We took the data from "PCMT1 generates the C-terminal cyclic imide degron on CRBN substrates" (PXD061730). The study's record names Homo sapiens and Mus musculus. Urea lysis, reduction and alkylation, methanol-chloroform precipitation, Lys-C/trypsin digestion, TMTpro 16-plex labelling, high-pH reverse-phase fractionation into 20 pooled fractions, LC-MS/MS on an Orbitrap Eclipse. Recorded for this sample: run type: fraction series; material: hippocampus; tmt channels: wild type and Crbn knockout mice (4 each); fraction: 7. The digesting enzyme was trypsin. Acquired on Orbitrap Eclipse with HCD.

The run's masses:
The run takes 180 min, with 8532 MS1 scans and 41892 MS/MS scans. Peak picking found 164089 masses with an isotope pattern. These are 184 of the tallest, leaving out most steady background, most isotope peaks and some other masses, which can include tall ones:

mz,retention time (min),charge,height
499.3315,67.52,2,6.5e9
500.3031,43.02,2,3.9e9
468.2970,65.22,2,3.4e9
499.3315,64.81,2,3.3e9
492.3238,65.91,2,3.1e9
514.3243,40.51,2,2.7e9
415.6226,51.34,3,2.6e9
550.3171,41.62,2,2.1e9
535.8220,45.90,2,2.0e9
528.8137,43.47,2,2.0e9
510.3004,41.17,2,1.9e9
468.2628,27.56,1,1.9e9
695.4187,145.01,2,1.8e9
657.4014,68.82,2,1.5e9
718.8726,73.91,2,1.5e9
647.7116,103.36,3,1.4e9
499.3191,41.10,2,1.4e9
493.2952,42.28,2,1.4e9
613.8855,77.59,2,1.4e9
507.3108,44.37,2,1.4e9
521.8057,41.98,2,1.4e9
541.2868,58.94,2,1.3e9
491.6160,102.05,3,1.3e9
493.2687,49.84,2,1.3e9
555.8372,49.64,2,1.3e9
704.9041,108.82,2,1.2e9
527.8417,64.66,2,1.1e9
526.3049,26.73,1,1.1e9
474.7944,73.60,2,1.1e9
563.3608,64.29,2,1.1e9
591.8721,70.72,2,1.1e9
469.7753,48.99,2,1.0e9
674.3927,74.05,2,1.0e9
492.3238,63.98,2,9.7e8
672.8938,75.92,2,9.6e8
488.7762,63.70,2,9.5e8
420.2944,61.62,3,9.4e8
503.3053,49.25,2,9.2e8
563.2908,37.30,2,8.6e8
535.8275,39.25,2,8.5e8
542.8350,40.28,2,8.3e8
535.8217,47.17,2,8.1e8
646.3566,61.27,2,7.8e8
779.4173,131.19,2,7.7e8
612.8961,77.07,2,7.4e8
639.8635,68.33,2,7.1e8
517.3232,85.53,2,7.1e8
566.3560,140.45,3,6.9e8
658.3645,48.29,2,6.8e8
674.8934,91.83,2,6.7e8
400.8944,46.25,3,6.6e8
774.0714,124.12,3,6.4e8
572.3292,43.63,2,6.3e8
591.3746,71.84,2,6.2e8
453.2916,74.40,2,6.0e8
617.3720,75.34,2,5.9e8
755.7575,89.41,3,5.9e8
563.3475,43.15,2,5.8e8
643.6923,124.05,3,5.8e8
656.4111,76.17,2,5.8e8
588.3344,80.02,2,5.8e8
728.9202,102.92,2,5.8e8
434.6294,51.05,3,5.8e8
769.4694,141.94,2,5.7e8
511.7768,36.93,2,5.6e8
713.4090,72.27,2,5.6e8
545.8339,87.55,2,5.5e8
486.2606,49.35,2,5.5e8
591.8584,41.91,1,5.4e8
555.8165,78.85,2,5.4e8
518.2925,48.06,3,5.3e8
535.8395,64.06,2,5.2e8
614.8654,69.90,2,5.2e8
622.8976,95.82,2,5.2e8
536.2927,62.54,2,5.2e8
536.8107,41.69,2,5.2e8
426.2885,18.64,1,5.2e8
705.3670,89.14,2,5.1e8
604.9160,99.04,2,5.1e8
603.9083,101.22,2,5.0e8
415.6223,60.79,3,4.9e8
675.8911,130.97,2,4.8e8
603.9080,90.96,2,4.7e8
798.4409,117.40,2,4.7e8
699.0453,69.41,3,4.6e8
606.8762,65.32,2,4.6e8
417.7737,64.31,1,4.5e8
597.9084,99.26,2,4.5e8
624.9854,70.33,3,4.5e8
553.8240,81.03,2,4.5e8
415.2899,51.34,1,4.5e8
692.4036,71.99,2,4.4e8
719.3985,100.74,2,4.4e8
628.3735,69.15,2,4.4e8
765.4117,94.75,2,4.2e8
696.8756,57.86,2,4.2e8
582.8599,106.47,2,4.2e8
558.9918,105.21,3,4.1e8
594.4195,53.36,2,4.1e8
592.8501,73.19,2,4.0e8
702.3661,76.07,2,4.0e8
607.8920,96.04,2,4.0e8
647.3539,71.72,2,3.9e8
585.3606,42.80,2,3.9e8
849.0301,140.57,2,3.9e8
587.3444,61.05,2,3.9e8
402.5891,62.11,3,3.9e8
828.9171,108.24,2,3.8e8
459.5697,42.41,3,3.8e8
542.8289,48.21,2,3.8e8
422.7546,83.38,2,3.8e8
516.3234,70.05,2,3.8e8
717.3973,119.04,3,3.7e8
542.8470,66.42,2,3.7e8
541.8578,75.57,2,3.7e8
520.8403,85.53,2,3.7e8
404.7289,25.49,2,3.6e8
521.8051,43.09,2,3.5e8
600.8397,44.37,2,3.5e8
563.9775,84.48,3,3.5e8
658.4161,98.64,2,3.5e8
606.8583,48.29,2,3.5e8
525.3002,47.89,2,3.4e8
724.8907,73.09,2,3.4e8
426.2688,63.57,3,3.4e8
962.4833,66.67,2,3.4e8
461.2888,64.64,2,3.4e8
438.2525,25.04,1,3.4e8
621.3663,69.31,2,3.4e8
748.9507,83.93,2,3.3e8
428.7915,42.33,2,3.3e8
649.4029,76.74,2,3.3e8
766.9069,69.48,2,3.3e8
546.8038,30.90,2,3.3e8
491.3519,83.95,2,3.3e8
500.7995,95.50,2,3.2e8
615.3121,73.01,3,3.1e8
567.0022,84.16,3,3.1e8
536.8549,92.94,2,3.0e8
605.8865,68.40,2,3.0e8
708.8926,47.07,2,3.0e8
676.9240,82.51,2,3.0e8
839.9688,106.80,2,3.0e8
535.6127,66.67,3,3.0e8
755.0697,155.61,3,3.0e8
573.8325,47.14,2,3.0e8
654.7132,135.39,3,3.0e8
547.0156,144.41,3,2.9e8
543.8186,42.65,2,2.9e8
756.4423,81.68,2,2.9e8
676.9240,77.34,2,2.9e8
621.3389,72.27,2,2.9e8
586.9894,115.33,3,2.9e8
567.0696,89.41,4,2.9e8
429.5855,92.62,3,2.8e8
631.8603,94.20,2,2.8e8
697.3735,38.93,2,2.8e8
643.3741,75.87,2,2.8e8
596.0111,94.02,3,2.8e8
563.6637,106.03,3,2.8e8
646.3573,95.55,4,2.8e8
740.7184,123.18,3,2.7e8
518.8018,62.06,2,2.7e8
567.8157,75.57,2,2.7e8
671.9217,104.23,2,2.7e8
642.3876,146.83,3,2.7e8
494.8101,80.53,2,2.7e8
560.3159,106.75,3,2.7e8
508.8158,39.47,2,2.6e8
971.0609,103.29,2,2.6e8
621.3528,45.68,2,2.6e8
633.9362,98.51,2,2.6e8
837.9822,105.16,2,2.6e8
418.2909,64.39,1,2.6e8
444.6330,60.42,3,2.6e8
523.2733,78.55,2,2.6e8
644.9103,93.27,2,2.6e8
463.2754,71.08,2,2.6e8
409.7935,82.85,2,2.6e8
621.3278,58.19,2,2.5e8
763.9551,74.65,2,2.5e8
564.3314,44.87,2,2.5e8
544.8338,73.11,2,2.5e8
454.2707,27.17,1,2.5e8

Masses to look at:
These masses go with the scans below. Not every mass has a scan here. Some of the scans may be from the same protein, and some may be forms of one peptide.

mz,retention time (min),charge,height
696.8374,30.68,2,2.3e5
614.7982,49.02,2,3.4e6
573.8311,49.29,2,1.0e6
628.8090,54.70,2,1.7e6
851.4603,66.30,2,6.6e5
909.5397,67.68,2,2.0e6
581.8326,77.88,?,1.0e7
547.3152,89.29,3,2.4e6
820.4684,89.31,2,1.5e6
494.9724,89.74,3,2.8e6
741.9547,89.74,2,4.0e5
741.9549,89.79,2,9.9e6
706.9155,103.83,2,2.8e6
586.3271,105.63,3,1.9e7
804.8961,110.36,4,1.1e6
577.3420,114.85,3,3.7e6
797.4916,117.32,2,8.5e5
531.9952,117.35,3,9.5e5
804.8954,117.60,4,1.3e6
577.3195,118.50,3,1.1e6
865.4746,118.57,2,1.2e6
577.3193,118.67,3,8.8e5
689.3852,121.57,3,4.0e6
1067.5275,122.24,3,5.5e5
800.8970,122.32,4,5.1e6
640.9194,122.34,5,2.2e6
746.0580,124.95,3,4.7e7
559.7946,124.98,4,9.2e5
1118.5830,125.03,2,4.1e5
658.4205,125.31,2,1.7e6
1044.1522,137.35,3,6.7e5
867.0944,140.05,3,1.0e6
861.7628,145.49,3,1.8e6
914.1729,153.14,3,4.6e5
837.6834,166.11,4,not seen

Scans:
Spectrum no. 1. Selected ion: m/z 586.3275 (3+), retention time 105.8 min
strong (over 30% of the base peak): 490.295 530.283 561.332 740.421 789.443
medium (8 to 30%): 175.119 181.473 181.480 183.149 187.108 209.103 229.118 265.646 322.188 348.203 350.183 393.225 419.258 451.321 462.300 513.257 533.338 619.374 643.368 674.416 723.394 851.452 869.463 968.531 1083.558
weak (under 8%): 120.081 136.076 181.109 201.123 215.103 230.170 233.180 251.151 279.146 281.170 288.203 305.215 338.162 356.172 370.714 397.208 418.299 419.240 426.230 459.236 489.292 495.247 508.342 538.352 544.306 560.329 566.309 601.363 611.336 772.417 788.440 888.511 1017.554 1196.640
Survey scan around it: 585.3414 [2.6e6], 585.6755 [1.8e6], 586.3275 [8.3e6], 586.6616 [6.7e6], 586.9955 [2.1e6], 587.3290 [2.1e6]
Best candidate: (tmtpro)-NAALDVEPIHAFR - 0.99
Protein: Striatin-4 (Strn4, P58404)
Peaks accounted for:
120.081 imm(F)
175.119 y1
181.109 HA-28 internal
187.108 DV-28 internal
201.123 LD-28 internal
209.103 HA internal
215.103 DV internal
229.118 LD internal
251.151 IH internal
265.646 y4(2+)
305.215 whole tag
322.188 y2
348.203 PIH internal
356.172 HAF internal
370.714 y6(2+)
393.225 y3
419.240 PIHA internal
419.258 b1
426.230 y7-18(2+)
462.300 a2
490.295 b2
513.257 y4-17
530.283 y4
533.338 a3
544.306 b3-17
561.332 b3
566.309 PIHAF internal
643.368 y5
674.416 b4
723.394 y6-17
740.421 y6
772.417 b5-17
789.443 b5
851.452 y7-18
869.463 y7
888.511 b6
968.531 y8
1017.554 b7
1083.558 y9
1196.640 y10

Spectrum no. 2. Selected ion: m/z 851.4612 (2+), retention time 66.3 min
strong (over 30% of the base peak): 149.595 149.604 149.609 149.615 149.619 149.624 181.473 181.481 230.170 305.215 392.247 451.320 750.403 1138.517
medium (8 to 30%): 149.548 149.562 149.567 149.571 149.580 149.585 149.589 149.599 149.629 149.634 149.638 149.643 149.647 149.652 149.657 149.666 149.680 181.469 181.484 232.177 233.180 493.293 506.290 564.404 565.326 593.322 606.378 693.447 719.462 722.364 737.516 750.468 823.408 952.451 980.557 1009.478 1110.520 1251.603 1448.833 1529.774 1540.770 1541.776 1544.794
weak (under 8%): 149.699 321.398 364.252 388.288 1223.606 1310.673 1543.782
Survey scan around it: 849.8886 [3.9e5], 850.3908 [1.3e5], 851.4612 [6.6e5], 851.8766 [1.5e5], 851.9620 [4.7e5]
Best candidate: (tmtpro)-SNSEETGELK(tmtpro) - 0.98
Protein: Coiled-coil domain-containing protein 86 (Ccdc86, Q9JJ89)
Peaks accounted for:
305.215 whole tag
364.252 a1
392.247 b1
451.320 y1
506.290 b2
564.404 y2
565.326 a3
593.322 b3
693.447 y3
722.364 b4
750.468 y4
952.451 b6
980.557 y6
1009.478 b7
1110.520 a8
1138.517 b8
1223.606 a9
1251.603 b9
1310.673 y9

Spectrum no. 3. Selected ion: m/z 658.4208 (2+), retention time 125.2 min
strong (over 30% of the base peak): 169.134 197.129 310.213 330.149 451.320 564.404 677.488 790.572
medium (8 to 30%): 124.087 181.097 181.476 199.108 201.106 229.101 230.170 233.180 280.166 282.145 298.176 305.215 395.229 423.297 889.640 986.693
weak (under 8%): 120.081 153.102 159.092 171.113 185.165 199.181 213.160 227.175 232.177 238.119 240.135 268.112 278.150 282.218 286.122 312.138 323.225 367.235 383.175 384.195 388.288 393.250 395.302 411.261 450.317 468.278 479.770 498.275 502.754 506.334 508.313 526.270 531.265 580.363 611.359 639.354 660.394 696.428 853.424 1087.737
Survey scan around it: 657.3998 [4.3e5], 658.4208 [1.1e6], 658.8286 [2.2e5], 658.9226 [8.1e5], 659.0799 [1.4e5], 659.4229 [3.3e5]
Best candidate: MPTPVILLK(tmtpro) - 0.99
Protein: T-complex protein 1 subunit eta (Cct7, P80313)
Peaks accounted for:
169.134 PV-28 internal
171.113 PT-28 internal
181.097 PT-18 internal
185.165 VI-28 internal
197.129 PV internal
199.108 PT internal
199.181 IL-28 internal
201.106 a2
213.160 VI internal
227.175 IL internal
229.101 b2
280.166 TPV-18 internal
298.176 TPV internal
305.215 whole tag
310.213 PVI internal
312.138 b3-18
330.149 b3
395.229 PTPV internal
411.261 TPVI internal
423.297 PVIL internal
451.320 y1
498.275 a5
508.313 PTPVI internal
526.270 b5
564.404 y2
611.359 a6
639.354 b6
677.488 y3
790.572 y4
889.640 y5
986.693 y6
1087.737 y7

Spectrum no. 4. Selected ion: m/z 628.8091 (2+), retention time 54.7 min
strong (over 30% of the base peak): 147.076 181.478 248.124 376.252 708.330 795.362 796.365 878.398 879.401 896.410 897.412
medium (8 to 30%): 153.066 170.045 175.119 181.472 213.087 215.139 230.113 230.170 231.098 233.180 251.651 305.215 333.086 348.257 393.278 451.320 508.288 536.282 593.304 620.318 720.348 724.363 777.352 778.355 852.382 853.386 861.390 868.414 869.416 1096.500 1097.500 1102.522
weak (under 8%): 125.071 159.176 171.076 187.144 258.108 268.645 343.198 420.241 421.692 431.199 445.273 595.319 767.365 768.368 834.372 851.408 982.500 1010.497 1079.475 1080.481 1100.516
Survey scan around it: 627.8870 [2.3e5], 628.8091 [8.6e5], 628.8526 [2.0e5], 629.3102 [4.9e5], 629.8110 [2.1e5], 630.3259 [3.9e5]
Best candidate: (tmtpro)-AC(cam)GDSTLTQ - 0.99
Protein: Guanine nucleotide-binding protein G(I)/G(S)/G(T) subunit beta-2 (Gnb2, P62880)
Peaks accounted for:
147.076 y1
187.144 TL-28 internal
215.139 TL internal
230.113 y2-18
231.098 y2-17
248.124 y2
305.215 whole tag
333.086 C(cam)GD internal
343.198 y3-18
348.257 a1
376.252 b1
508.288 a2
536.282 b2
593.304 b3
708.330 b4
767.365 a5
777.352 b5-18
795.362 b5
868.414 a6
878.398 b6-18
896.410 b6

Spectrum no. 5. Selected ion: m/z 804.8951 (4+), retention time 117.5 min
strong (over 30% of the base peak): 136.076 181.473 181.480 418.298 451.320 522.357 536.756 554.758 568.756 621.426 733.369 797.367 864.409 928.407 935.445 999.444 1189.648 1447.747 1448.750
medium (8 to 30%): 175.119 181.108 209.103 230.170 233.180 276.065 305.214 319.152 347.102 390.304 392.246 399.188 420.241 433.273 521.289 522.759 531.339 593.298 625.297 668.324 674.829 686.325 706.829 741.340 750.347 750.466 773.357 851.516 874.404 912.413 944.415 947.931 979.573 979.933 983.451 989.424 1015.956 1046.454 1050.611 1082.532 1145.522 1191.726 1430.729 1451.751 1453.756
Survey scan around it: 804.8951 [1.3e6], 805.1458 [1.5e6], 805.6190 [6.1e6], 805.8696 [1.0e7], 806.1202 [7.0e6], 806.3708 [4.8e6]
Best candidate: (tmtpro)-SEM(ox)EMAHLYSLC(cam)DAAHAQTEVAK(tmtpro) - 0.99
Protein: Mitochondrial import receptor subunit TOM70 (Tomm70, Q9CZW5)
Peaks accounted for:
136.076 imm(Y)
305.214 whole tag
347.102 C(cam)DA internal
392.246 b1
420.241 y9(3+)
451.320 y1
521.289 b2
522.357 y2
568.756 b7(2+)
621.426 y3
625.297 b8(2+)
668.324 b3
674.829 y21(4+)
706.829 b9(2+)
733.369 b4-64
741.340 b10-18(2+)
750.347 b10(2+)
750.466 y4
797.367 b4
851.516 y5
864.409 b5-64
928.407 b5
935.445 b6-64
944.415 b13(2+)
979.573 y6
979.933 b14(2+)
999.444 b6
1050.611 y7

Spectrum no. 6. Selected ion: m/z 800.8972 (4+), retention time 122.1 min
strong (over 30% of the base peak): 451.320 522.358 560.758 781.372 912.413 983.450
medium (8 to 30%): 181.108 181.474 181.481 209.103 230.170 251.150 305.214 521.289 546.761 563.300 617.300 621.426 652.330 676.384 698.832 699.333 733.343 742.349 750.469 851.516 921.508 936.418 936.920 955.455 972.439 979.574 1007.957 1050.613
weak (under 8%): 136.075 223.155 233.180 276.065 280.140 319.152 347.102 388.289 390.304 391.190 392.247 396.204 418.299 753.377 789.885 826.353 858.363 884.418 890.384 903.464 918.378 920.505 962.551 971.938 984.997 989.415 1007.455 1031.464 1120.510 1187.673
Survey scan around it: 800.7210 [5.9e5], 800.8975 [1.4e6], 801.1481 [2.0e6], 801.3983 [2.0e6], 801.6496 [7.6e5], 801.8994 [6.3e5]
Relative to scan 5, this peptide measures about 15.99 Da lighter. Recurring here: scan 5's b2, y1, y2, y3, y4, y5, y6 and y7. Moved by the same mass, divided by the ion's charge: scan 5's b3 to 652.330, b4 to 781.372, b5 to 912.413, b6 to 983.450, b7(2+) to 560.758.
Best candidate: (tmtpro)-SEMEMAHLYSLC(cam)DAAHAQTEVAK(tmtpro) - 0.99
Protein: Mitochondrial import receptor subunit TOM70 (Tomm70, Q9CZW5)
Peaks accounted for:
136.075 imm(Y)
181.108 AH-28 internal
209.103 AH internal
223.155 HL-28 internal
251.150 HL internal
276.065 C(cam)D internal
280.140 AAH internal
305.214 whole tag
347.102 C(cam)DA internal
392.247 b1
451.320 y1
521.289 b2
522.358 y2
560.758 b7(2+)
617.300 b8(2+)
621.426 y3
652.330 b3
698.832 b9(2+)
699.333 b9(2+) 13C
733.343 b10-18(2+)
742.349 b10(2+)
750.469 y4
753.377 a4
781.372 b4
789.885 b11-18(2+)
851.516 y5
884.418 a5
912.413 b5
936.418 b13(2+)
936.920 b13(2+) 13C
955.455 a6
962.551 y6-17
971.938 b14(2+)
979.574 y6
983.450 b6
1007.455 b15(2+)
1007.957 b15(2+) 13C
1050.613 y7
1120.510 b7
1187.673 y8

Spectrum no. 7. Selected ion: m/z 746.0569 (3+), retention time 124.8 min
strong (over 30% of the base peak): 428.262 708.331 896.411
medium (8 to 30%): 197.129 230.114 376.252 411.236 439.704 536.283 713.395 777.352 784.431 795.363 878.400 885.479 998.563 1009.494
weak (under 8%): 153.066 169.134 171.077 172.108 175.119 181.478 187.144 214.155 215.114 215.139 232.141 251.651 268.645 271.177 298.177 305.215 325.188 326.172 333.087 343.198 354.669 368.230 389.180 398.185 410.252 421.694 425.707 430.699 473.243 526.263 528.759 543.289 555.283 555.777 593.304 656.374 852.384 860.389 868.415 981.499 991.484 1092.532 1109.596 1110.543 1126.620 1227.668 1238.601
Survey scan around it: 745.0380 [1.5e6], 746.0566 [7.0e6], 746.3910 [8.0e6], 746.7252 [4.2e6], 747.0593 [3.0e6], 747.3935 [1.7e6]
Relative to scan 4, the neutral mass is about 979.55 Da heavier. The peaks in common include that scan's b1, b2, b3, b4, b5 and b6. Moved by the same mass: scan 4's y1 to 1126.620 (y11 here), y2 to 1227.668 (y12 here).
Best candidate: (tmtpro)-AC(cam)GDSTLTQITAGLDPVGR - 0.99
Protein: Guanine nucleotide-binding protein G(I)/G(S)/G(T) subunit beta-2 (Gnb2, P62880)
Peaks accounted for:
169.134 PV-28 internal
175.119 y1
187.144 TL-28 internal
197.129 PV internal
215.114 y2-17
215.139 TL internal
230.114 TQ internal
232.141 y2
305.215 whole tag
325.188 LTQ-18 internal
326.172 LDP internal
333.087 C(cam)GD internal
343.198 LTQ internal
376.252 b1
410.252 y4-18
411.236 y4-17
428.262 y4
526.263 y5-17
536.283 b2
543.289 y5
593.304 b3
656.374 y6
708.331 b4
713.395 y7
777.352 b5-18
784.431 y8
795.363 b5
868.415 a6
878.400 b6-18
885.479 y9
896.411 b6
981.499 a7
991.484 b7-18
998.563 y10
1009.494 b7
1092.532 b8-18
1109.596 y11-17
1110.543 b8
1126.620 y11
1227.668 y12
1238.601 b9

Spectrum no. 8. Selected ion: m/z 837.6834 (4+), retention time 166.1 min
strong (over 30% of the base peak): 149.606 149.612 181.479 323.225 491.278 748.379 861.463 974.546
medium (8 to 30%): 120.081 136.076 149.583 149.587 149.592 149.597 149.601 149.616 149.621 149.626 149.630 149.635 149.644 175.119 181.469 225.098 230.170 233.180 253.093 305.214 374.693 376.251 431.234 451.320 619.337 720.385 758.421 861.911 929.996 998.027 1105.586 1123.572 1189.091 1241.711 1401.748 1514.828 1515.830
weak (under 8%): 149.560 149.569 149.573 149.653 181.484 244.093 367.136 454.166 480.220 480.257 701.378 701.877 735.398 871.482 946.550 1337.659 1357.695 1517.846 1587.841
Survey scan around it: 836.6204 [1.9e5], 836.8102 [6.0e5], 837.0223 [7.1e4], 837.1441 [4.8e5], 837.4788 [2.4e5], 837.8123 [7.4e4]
Best candidate: (tmtpro)-ADQELLMYSHDNIIC(cam)GITSVAFSRSGR selected as M+3 - 0.80; alternatively (tmtpro)-ADQELLMYSHDN(deam)IIC(cam)GITSVAFSRSGR selected as M+2 - 0.10
A deamidated peptide is hard to tell from a heavier isotope of the unmodified one.
Protein: Guanine nucleotide-binding protein G(I)/G(S)/G(T) subunit beta-2 (Gnb2, P62880)
Fragments explained for the leading candidate:
120.081 imm(F)
136.076 imm(Y)
175.119 y1
305.214 whole tag
367.136 HDN internal
376.251 b1
431.234 y8-18(2+)
454.166 SHDN internal
480.220 HDNI internal
491.278 b2
619.337 b3
720.385 a4
748.379 b4
861.463 b5
946.550 a6
974.546 b6
1105.586 b7

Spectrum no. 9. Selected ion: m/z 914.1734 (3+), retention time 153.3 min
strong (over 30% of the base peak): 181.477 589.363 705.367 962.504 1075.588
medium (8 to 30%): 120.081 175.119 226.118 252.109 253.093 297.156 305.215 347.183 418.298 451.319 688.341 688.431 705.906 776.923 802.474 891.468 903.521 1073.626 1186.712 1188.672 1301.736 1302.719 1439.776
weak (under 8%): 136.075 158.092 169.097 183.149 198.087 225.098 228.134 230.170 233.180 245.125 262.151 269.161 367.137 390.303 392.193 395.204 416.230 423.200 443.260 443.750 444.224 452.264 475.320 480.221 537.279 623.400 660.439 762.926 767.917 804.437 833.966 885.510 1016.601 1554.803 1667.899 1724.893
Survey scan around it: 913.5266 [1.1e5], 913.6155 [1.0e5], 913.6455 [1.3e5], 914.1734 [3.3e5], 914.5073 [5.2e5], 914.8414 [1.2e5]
Best candidate: (tmtpro)-LGNVNTLGLDHNLLASVPAGAFSR - 0.99
Protein: Leucine-rich repeat and fibronectin type-III domain-containing protein 3 (Lrfn3, Q8BLY3)
Peaks accounted for:
120.081 imm(F)
158.092 y1-17
169.097 PA internal
175.119 y1
225.098 DH-28 internal
226.118 PAG internal
228.134 NL internal
245.125 y2-17
252.109 HN internal
253.093 DH internal
262.151 y2
297.156 PAGA internal
305.215 whole tag
367.137 DHN internal
390.303 a1
392.193 y3-17
418.298 b1
423.200 GLDH internal
444.224 PAGAF internal
475.320 b2
480.221 LDHN internal
537.279 y5
589.363 b3
660.439 a4
688.341 y7-17
688.431 b4
705.367 y7
767.917 b12-18(2+)
776.923 b12(2+)
802.474 b5
804.437 y8
885.510 b6-18
891.468 y9
903.521 b6
962.504 y10
1016.601 b7
1073.626 b8
1075.588 y11
1186.712 b9
1188.672 y12
1301.736 b10
1302.719 y13
1439.776 y14
1554.803 y15
1667.899 y16
1724.893 y17

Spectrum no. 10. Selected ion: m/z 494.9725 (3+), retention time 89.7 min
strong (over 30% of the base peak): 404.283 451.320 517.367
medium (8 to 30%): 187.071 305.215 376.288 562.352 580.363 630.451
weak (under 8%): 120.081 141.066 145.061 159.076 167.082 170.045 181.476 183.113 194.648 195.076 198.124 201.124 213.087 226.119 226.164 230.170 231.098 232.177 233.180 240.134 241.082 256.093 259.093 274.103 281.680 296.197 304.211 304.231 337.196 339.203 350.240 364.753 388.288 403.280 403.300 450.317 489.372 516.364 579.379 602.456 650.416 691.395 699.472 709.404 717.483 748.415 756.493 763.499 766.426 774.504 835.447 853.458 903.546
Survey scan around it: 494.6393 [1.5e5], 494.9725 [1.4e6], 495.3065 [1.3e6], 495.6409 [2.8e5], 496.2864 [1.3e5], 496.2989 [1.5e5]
Best candidate: (tmtpro)-VIISGEEK(tmtpro) - 0.99
Protein: AMP deaminase 2 (Ampd2, Q9DBT5)
Peaks accounted for:
145.061 SG internal
159.076 GE-28 internal
183.113 IS-18 internal
187.071 GE internal
201.124 IS internal
226.164 y1(2+)
231.098 EE-28 internal
241.082 EE-18 internal
256.093 SGE-18 internal
259.093 EE internal
274.103 SGE internal
281.680 y2-18(2+)
305.215 whole tag
376.288 a1
404.283 b1
451.320 y1
489.372 a2
517.367 b2
562.352 y2-18
580.363 y2
602.456 a3
630.451 b3
691.395 y3-18
699.472 b4-18
709.404 y3
717.483 b4
748.415 y4-18
756.493 b5-18
766.426 y4
774.504 b5
835.447 y5-18
853.458 y5
903.546 b6

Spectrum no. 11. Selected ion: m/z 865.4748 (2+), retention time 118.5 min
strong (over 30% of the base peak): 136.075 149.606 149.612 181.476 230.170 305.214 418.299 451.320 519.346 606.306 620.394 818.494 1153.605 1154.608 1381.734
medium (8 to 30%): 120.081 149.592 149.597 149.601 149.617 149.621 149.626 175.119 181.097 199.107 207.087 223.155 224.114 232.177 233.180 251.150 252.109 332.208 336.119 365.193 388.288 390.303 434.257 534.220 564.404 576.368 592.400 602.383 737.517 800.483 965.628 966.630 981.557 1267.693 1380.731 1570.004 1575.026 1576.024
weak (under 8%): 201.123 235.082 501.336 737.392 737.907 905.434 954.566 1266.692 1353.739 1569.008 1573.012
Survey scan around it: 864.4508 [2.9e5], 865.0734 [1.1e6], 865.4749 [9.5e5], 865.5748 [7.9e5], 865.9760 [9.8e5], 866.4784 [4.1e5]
Best candidate: (tmtpro)-EGDPMANFIK(tmtpro) - 0.90
Protein: BUD13 homolog (Bud13, Q8R149)
Peaks accounted for:
120.081 imm(F)
305.214 whole tag
434.257 b1
451.320 y1
564.404 y2
606.306 b3
905.434 b6

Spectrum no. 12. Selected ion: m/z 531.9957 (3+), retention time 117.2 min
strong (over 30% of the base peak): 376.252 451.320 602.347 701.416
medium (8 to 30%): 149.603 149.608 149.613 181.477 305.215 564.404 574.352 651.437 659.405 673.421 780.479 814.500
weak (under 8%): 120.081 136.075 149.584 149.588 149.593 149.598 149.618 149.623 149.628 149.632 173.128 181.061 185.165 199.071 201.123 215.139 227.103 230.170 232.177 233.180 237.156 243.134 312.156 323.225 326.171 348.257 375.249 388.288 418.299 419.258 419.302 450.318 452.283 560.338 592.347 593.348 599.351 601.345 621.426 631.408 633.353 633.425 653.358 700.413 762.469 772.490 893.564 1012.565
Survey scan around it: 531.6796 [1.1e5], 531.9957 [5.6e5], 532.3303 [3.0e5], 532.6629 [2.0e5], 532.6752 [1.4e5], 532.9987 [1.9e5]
Best candidate: (tmtpro)-APEVIESLK(tmtpro) - 0.99
Protein: Paired amphipathic helix protein Sin3b (Sin3b, Q62141)
Peaks accounted for:
173.128 SL-28 internal
201.123 SL internal
215.139 IE-28 internal
227.103 PE internal
243.134 IE internal
305.215 whole tag
326.171 PEV internal
348.257 a1
376.252 b1
451.320 y1
564.404 y2
574.352 a3
602.347 b3
633.425 y3-18
651.437 y3
673.421 a4
701.416 b4
762.469 y4-18
780.479 y4
814.500 b5
893.564 y5
1012.565 b7-18

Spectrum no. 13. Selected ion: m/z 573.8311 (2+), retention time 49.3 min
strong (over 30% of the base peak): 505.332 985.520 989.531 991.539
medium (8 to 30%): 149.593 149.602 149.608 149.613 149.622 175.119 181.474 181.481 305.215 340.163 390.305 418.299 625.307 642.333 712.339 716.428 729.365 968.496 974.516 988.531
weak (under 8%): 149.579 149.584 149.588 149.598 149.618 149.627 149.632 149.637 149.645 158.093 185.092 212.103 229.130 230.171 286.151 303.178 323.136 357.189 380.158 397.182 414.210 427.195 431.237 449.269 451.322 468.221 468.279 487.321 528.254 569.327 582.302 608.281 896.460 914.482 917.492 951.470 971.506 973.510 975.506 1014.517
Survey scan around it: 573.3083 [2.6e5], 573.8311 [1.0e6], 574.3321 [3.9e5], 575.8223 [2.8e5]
Best candidate: (tmtpro)-LSPNQQR - 0.99
Protein: Neural cell adhesion molecule 1 (Ncam1, P13595)
Peaks accounted for:
158.093 y1-17
175.119 y1
286.151 y2-17
303.178 y2
305.215 whole tag
340.163 PNQ internal
390.305 a1
414.210 y3-17
418.299 b1
427.195 SPNQ internal
431.237 y3
468.221 PNQQ internal
487.321 b2-18
505.332 b2
528.254 y4-17
625.307 y5-17
642.333 y5
712.339 y6-17
716.428 b4
729.365 y6

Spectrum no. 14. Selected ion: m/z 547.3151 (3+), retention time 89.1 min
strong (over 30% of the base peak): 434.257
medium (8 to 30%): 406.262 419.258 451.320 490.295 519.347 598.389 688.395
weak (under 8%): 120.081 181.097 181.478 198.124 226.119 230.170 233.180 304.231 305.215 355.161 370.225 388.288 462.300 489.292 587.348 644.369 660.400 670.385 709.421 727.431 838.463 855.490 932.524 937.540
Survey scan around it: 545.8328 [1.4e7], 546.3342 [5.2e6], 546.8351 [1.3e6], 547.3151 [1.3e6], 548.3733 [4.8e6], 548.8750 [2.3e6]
Best candidate: (tmtpro)-NAPTPQEFK(tmtpro) - 0.99
Protein: Neural cell adhesion molecule 1 (Ncam1, P13595)
Peaks accounted for:
120.081 imm(F)
305.215 whole tag
355.161 PQE internal
419.258 b1
451.320 y1
462.300 a2
490.295 b2
587.348 b3
598.389 y2
660.400 a4
670.385 b4-18
688.395 b4
709.421 y3-18
727.431 y3
838.463 y4-17
855.490 y4

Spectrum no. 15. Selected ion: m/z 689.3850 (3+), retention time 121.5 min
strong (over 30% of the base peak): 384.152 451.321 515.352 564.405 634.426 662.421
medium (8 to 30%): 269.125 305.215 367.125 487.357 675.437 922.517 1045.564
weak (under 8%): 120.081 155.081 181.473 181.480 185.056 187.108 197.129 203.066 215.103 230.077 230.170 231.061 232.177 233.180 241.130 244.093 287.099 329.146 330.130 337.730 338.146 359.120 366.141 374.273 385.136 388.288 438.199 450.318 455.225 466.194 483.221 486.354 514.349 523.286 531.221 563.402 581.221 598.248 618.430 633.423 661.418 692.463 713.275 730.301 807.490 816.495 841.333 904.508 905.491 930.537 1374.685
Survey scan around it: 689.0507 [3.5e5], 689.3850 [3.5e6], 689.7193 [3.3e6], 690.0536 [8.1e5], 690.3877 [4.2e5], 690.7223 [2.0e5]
Best candidate: (tmtpro)-PLFPGNDVDDQLK(tmtpro) - 0.99
Protein: Cyclin-dependent kinase 5 (Cdk5, P49615)
Peaks accounted for:
120.081 imm(F)
155.081 PG internal
187.108 DV-28 internal
203.066 DD-28 internal
215.103 DV internal
230.077 ND internal
231.061 DD internal
244.093 DQ internal
269.125 PGN internal
287.099 GND internal
305.215 whole tag
329.146 NDV internal
330.130 DVD internal
359.120 DDQ internal
374.273 a1
384.152 PGND internal
451.321 y1
483.221 PGNDV internal
487.357 a2
515.352 b2
564.405 y2
598.248 PGNDVD internal
634.426 a3
662.421 b3
675.437 y3-17
692.463 y3
807.490 y4
816.495 b5
904.508 y5-18
905.491 y5-17
922.517 y5
930.537 b6
1045.564 b7
1374.685 b10

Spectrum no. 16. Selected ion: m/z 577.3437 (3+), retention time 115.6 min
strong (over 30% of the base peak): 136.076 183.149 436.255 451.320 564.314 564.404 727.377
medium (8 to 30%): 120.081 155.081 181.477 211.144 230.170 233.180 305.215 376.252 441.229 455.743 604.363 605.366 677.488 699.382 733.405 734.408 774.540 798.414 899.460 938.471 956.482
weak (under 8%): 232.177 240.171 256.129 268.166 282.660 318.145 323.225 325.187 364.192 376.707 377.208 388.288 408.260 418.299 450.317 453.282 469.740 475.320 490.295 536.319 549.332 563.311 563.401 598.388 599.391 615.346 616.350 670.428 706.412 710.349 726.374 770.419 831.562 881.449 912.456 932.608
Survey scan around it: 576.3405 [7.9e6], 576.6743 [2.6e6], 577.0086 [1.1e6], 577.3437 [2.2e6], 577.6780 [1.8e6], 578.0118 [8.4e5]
Best candidate: (tmtpro)-MQYATGPLLK(tmtpro) - 0.99
Protein: Thioredoxin reductase-like selenoprotein T (Selenot, P62342)
Peaks accounted for:
136.076 imm(Y)
155.081 GP internal
183.149 PL-28 internal
211.144 PL internal
256.129 TGP internal
268.166 GPL internal
305.215 whole tag
408.260 a1
436.255 b1
451.320 y1
536.319 a2
564.314 b2
564.404 y2
677.488 y3
699.382 a3
710.349 b3-17
727.377 b3
770.419 a4
774.540 y4
798.414 b4
831.562 y5
881.449 b5-18
899.460 b5
932.608 y6
938.471 b6-18
956.482 b6

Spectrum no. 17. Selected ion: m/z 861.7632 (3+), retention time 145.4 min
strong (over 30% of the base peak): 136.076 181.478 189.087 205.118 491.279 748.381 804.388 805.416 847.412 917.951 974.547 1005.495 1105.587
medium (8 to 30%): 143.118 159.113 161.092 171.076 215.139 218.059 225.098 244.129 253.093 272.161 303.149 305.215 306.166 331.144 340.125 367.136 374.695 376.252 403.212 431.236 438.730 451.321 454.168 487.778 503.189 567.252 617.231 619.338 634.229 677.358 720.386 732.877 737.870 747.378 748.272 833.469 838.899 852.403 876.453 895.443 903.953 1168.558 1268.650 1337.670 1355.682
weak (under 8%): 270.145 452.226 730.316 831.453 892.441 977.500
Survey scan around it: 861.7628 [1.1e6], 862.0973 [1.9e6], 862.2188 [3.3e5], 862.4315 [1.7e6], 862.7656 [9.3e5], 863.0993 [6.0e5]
Best candidate: (tmtpro)-ADQELLMYSHDNIIC(cam)GITSV - 0.99
Protein: Guanine nucleotide-binding protein G(I)/G(S)/G(T) subunit beta-2 (Gnb2, P62880)
Peaks accounted for:
136.076 imm(Y)
161.092 TS-28 internal
171.076 TS-18 internal
189.087 TS internal
205.118 y2
215.139 IT internal
218.059 C(cam)G internal
225.098 SH internal
253.093 HD internal
272.161 GIT internal
305.215 whole tag
306.166 y3
331.144 IC(cam)G internal
340.125 SHD internal
367.136 HDN internal
376.252 b1
454.168 SHDN internal
491.279 b2
503.189 YSHD internal
619.338 b3
720.386 a4
737.870 b10-18(2+)
748.381 b4
804.388 b11(2+)
852.403 b12-18(2+)
917.951 b13(2+)
974.547 b6
1105.587 b7
1268.650 b8
1337.670 b9-18
1355.682 b9

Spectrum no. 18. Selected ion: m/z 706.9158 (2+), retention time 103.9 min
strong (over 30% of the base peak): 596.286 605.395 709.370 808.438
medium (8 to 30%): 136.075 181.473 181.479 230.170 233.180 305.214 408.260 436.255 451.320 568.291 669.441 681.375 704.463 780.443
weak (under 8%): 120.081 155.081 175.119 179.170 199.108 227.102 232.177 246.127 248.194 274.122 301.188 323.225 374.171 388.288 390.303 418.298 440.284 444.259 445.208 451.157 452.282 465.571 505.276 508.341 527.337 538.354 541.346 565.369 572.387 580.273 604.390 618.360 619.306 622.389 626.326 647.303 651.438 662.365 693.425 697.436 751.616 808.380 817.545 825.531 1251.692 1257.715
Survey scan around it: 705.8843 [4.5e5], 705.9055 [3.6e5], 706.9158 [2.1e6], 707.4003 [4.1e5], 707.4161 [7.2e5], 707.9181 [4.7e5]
Best candidate: (tmtpro)-MC(cam)LVPGK(tmtpro) - 0.99
Protein: Trafficking protein particle complex subunit 11 (Trappc11, B2RXC1)
Peaks accounted for:
155.081 PG internal
246.127 C(cam)L-28 internal
274.122 C(cam)L internal
305.214 whole tag
408.260 a1
436.255 b1
451.320 y1
508.341 y2
568.291 a2
596.286 b2
605.395 y3
681.375 a3
704.463 y4
709.370 b3
780.443 a4
808.438 b4
817.545 y5

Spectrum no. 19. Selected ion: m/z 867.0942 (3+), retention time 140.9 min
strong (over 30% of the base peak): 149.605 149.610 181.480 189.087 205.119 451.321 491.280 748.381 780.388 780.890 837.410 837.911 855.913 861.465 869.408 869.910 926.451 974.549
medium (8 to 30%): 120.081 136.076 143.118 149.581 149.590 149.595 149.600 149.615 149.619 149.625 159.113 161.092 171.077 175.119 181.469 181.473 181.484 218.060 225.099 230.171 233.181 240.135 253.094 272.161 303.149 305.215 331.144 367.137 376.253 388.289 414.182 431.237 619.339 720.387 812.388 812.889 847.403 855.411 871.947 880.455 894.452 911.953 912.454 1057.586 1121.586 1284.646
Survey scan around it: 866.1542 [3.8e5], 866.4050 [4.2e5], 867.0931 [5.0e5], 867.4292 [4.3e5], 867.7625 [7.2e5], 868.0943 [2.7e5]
Against scan 17, this peptide measures about 15.99 Da heavier. Recurring here: scan 17's b1, b2, b3, b4, b6 and y2. Moved by the same mass, divided by the ion's charge: that scan's b7 to 1121.586, b8 to 1284.646, b11(2+) to 812.388.
Best candidate: (tmtpro)-ADQELLM(ox)YSHDNIIC(cam)GITSV - 0.99
Protein: Guanine nucleotide-binding protein G(I)/G(S)/G(T) subunit beta-2 (Gnb2, P62880)
Peaks accounted for:
136.076 imm(Y)
205.119 y2
272.161 GIT internal
305.215 whole tag
331.144 IC(cam)G internal
367.137 HDN internal
376.253 b1
491.280 b2
619.339 b3
720.387 a4
748.381 b4
812.388 b11(2+)
812.889 b11(2+) 13C
837.911 y15-64(2+)
861.465 b5
869.408 b12(2+)
869.910 y15(2+)
894.452 y16-64(2+)
926.451 y16(2+)
974.549 b6
1057.586 b7-64
1121.586 b7
1284.646 b8

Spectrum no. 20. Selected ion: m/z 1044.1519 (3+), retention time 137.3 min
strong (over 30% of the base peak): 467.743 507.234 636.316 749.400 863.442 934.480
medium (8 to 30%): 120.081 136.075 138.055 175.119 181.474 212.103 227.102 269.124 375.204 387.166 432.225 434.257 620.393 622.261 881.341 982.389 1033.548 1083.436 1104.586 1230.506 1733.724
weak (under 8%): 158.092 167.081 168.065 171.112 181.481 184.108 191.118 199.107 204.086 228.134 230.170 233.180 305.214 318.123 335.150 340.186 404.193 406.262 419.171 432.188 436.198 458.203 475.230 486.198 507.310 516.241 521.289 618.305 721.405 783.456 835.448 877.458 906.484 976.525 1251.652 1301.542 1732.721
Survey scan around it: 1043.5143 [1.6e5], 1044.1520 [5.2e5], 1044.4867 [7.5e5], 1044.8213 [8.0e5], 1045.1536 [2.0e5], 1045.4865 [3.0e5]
Best candidate: (tmtpro)-ESDINAVAFFPNGYAFTTGSDDATC(cam)R - 0.99
Protein: Guanine nucleotide-binding protein G(I)/G(S)/G(T) subunit beta-2 (Gnb2, P62880)
Peaks accounted for:
120.081 imm(F)
136.075 imm(Y)
158.092 y1-17
171.112 AV internal
175.119 y1
184.108 PN-28 internal
212.103 PN internal
228.134 IN internal
269.124 PNG internal
305.214 whole tag
318.123 y2-17
335.150 y2
406.262 a1
419.171 y3-17
432.188 PNGY internal
434.257 b1
436.198 y3
507.234 y4
521.289 b2
618.305 b3-18
622.261 y5
636.316 b3
721.405 a4
749.400 b4
835.448 a5
863.442 b5
881.341 y8
906.484 a6
934.480 b6
982.389 y9
1033.548 b7
1083.436 y10
1104.586 b8
1230.506 y11
1251.652 b9
1301.542 y12
1732.721 y16
1733.724 y16 13C

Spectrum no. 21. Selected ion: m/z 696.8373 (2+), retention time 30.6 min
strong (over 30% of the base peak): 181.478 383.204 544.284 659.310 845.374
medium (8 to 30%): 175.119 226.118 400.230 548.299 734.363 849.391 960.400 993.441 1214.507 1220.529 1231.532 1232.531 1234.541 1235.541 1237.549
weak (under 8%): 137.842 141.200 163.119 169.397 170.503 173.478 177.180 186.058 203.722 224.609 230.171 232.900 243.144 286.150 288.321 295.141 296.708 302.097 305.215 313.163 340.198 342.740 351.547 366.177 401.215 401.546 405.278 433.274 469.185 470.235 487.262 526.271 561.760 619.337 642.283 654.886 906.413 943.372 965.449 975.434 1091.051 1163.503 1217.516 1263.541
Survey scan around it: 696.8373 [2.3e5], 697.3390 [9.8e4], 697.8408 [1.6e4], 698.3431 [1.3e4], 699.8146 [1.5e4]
Best candidate: (tmtpro)-QDADDGSPQR - 0.99
Protein: Coiled-coil domain-containing protein 86 (Ccdc86, Q9JJ89)
Peaks accounted for:
175.119 y1
226.118 PQ internal
286.150 y2-17
302.097 DAD internal
305.215 whole tag
383.204 y3-17
400.230 y3
405.278 a1
433.274 b1
470.235 y4-17
487.262 y4
526.271 y5-18
544.284 y5
548.299 b2
619.337 b3
642.283 y6-17
659.310 y6
734.363 b4
845.374 y8
849.391 b5
906.413 b6
943.372 y9-17
960.400 y9
965.449 a7
975.434 b7-18
993.441 b7

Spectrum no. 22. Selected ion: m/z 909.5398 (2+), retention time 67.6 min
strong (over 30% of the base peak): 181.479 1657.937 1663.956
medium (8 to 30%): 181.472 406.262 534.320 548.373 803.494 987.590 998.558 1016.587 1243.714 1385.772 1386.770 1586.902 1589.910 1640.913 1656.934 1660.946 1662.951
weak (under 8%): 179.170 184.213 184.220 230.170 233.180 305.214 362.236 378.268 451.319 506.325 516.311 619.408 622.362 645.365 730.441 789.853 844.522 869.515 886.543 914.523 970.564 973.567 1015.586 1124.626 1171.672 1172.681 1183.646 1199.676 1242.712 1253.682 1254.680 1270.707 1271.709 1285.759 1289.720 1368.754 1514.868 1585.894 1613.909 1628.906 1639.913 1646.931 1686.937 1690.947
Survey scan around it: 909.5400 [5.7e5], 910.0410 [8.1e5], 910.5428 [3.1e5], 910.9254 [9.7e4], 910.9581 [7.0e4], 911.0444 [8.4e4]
Best candidate: (tmtpro)-TQPVREPSAPK(tmtpro) - 0.99
Protein: Neural cell adhesion molecule 1 (Ncam1, P13595)
Peaks accounted for:
305.214 whole tag
378.268 a1
406.262 b1
451.319 y1
506.325 a2
516.311 b2-18
534.320 b2
548.373 y2
619.408 y3
730.441 b4
803.494 y5
869.515 b5-17
886.543 b5
914.523 y6-18
987.590 a6
998.558 b6-17
1015.586 b6
1171.672 a8
1172.681 a8 13C
1199.676 b8
1242.712 a9
1253.682 b9-17
1270.707 b9

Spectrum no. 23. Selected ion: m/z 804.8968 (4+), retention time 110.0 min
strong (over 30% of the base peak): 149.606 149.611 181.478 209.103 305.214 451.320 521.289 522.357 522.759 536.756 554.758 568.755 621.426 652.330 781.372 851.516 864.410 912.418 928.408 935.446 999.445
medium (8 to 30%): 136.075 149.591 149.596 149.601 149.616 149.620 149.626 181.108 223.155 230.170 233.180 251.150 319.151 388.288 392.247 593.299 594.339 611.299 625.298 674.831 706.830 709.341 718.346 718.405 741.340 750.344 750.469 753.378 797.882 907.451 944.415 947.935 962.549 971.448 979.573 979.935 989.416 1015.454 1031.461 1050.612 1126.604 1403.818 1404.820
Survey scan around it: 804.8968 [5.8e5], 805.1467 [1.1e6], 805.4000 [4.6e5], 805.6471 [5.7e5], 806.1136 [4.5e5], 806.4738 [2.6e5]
The same precursor as scan 5, but 7 min earlier. A modification may sit on another residue here, which would move the fragments between the two sites. The peaks in common include that scan's y1, y2, y3, y4, y5, y6, y7 and y21(4+).
Best candidate: (tmtpro)-SEMEM(ox)AHLYSLC(cam)DAAHAQTEVAK(tmtpro) - 0.99
Protein: Mitochondrial import receptor subunit TOM70 (Tomm70, Q9CZW5)
Peaks accounted for:
136.075 imm(Y)
181.108 AH-28 internal
209.103 AH internal
223.155 HL-28 internal
251.150 HL internal
305.214 whole tag
392.247 b1
451.320 y1
521.289 b2
522.357 y2
568.755 b7(2+)
594.339 y8(2+)
621.426 y3
625.298 b8(2+)
652.330 b3
674.831 y21(4+)
706.830 b9(2+)
741.340 b10-18(2+)
750.344 b10(2+)
750.469 y4
753.378 a4
781.372 b4
797.882 b11-18(2+)
851.516 y5
864.410 b5-64
928.408 b5
935.446 b6-64
944.415 b13(2+)
962.549 y6-17
971.448 a6
979.573 y6
979.935 b14(2+)
999.445 b6
1015.454 b15(2+)
1050.612 y7

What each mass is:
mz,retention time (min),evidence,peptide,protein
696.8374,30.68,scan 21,(tmtpro)-QDADDGSPQR,Ccdc86
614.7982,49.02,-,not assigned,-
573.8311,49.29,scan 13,(tmtpro)-LSPNQQR,Ncam1
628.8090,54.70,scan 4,(tmtpro)-AC(cam)GDSTLTQ,Gnb2
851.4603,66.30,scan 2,(tmtpro)-SNSEETGELK(tmtpro),Ccdc86
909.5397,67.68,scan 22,(tmtpro)-TQPVREPSAPK(tmtpro),Ncam1
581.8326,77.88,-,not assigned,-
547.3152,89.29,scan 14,(tmtpro)-NAPTPQEFK(tmtpro),Ncam1
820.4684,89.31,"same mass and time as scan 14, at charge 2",(tmtpro)-NAPTPQEFK(tmtpro),Ncam1
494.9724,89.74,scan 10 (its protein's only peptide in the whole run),(tmtpro)-VIISGEEK(tmtpro),Ampd2 (rests on one peptide)
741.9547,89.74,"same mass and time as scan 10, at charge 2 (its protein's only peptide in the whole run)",(tmtpro)-VIISGEEK(tmtpro),Ampd2 (rests on one peptide)
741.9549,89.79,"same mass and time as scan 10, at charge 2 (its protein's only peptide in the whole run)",(tmtpro)-VIISGEEK(tmtpro),Ampd2 (rests on one peptide)
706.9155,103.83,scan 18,(tmtpro)-MC(cam)LVPGK(tmtpro),Trappc11
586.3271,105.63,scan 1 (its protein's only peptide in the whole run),(tmtpro)-NAALDVEPIHAFR,Strn4 (rests on one peptide)
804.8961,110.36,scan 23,(tmtpro)-SEMEM(ox)AHLYSLC(cam)DAAHAQTEVAK(tmtpro),Tomm70
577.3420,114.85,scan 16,(tmtpro)-MQYATGPLLK(tmtpro),Selenot
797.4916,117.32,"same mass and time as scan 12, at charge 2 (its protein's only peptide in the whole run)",(tmtpro)-APEVIESLK(tmtpro),Sin3b (rests on one peptide)
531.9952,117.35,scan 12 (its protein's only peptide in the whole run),(tmtpro)-APEVIESLK(tmtpro),Sin3b (rests on one peptide)
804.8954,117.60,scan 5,(tmtpro)-SEM(ox)EMAHLYSLC(cam)DAAHAQTEVAK(tmtpro),Tomm70
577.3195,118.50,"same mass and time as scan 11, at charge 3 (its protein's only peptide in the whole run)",(tmtpro)-EGDPMANFIK(tmtpro),Bud13 (rests on one peptide)
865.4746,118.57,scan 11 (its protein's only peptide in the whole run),(tmtpro)-EGDPMANFIK(tmtpro),Bud13 (rests on one peptide)
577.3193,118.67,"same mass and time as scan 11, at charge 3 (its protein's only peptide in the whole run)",(tmtpro)-EGDPMANFIK(tmtpro),Bud13 (rests on one peptide)
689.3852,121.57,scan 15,(tmtpro)-PLFPGNDVDDQLK(tmtpro),Cdk5
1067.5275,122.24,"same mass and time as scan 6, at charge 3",(tmtpro)-SEMEMAHLYSLC(cam)DAAHAQTEVAK(tmtpro),Tomm70
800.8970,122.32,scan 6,(tmtpro)-SEMEMAHLYSLC(cam)DAAHAQTEVAK(tmtpro),Tomm70
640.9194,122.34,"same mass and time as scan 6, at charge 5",(tmtpro)-SEMEMAHLYSLC(cam)DAAHAQTEVAK(tmtpro),Tomm70
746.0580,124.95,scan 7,(tmtpro)-AC(cam)GDSTLTQITAGLDPVGR,Gnb2
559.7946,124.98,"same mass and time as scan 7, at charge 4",(tmtpro)-AC(cam)GDSTLTQITAGLDPVGR,Gnb2
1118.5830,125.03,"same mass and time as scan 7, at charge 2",(tmtpro)-AC(cam)GDSTLTQITAGLDPVGR,Gnb2
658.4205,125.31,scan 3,MPTPVILLK(tmtpro),Cct7
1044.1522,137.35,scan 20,(tmtpro)-ESDINAVAFFPNGYAFTTGSDDATC(cam)R,Gnb2
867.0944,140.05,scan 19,(tmtpro)-ADQELLM(ox)YSHDNIIC(cam)GITSV,Gnb2
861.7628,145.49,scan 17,(tmtpro)-ADQELLMYSHDNIIC(cam)GITSV,Gnb2
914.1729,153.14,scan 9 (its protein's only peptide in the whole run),(tmtpro)-LGNVNTLGLDHNLLASVPAGAFSR,Lrfn3 (rests on one peptide)
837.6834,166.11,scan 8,(tmtpro)-ADQELLMYSHDNIIC(cam)GITSVAFSRSGR selected as M+3 (uncertain),Gnb2

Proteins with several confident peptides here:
- Scans 2 and 21: 2 peptides of Coiled-coil domain-containing protein 86 (Ccdc86, Q9JJ89). These scans cover residues 39-48 and 155-164 of its 426 residues.
- Scans 4, 7, 8, 17, 19 and 20: 5 peptides of Guanine nucleotide-binding protein G(I)/G(S)/G(T) subunit beta-2 (Gnb2, P62880). These scans cover residues 24-42, 226-251 and 257-283 of its 340 residues.
- Scans 13, 14 and 22: 3 peptides of Neural cell adhesion molecule 1 (Ncam1, P13595). These scans cover residues 62-68, 122-130 and 596-606 of its 1115 residues.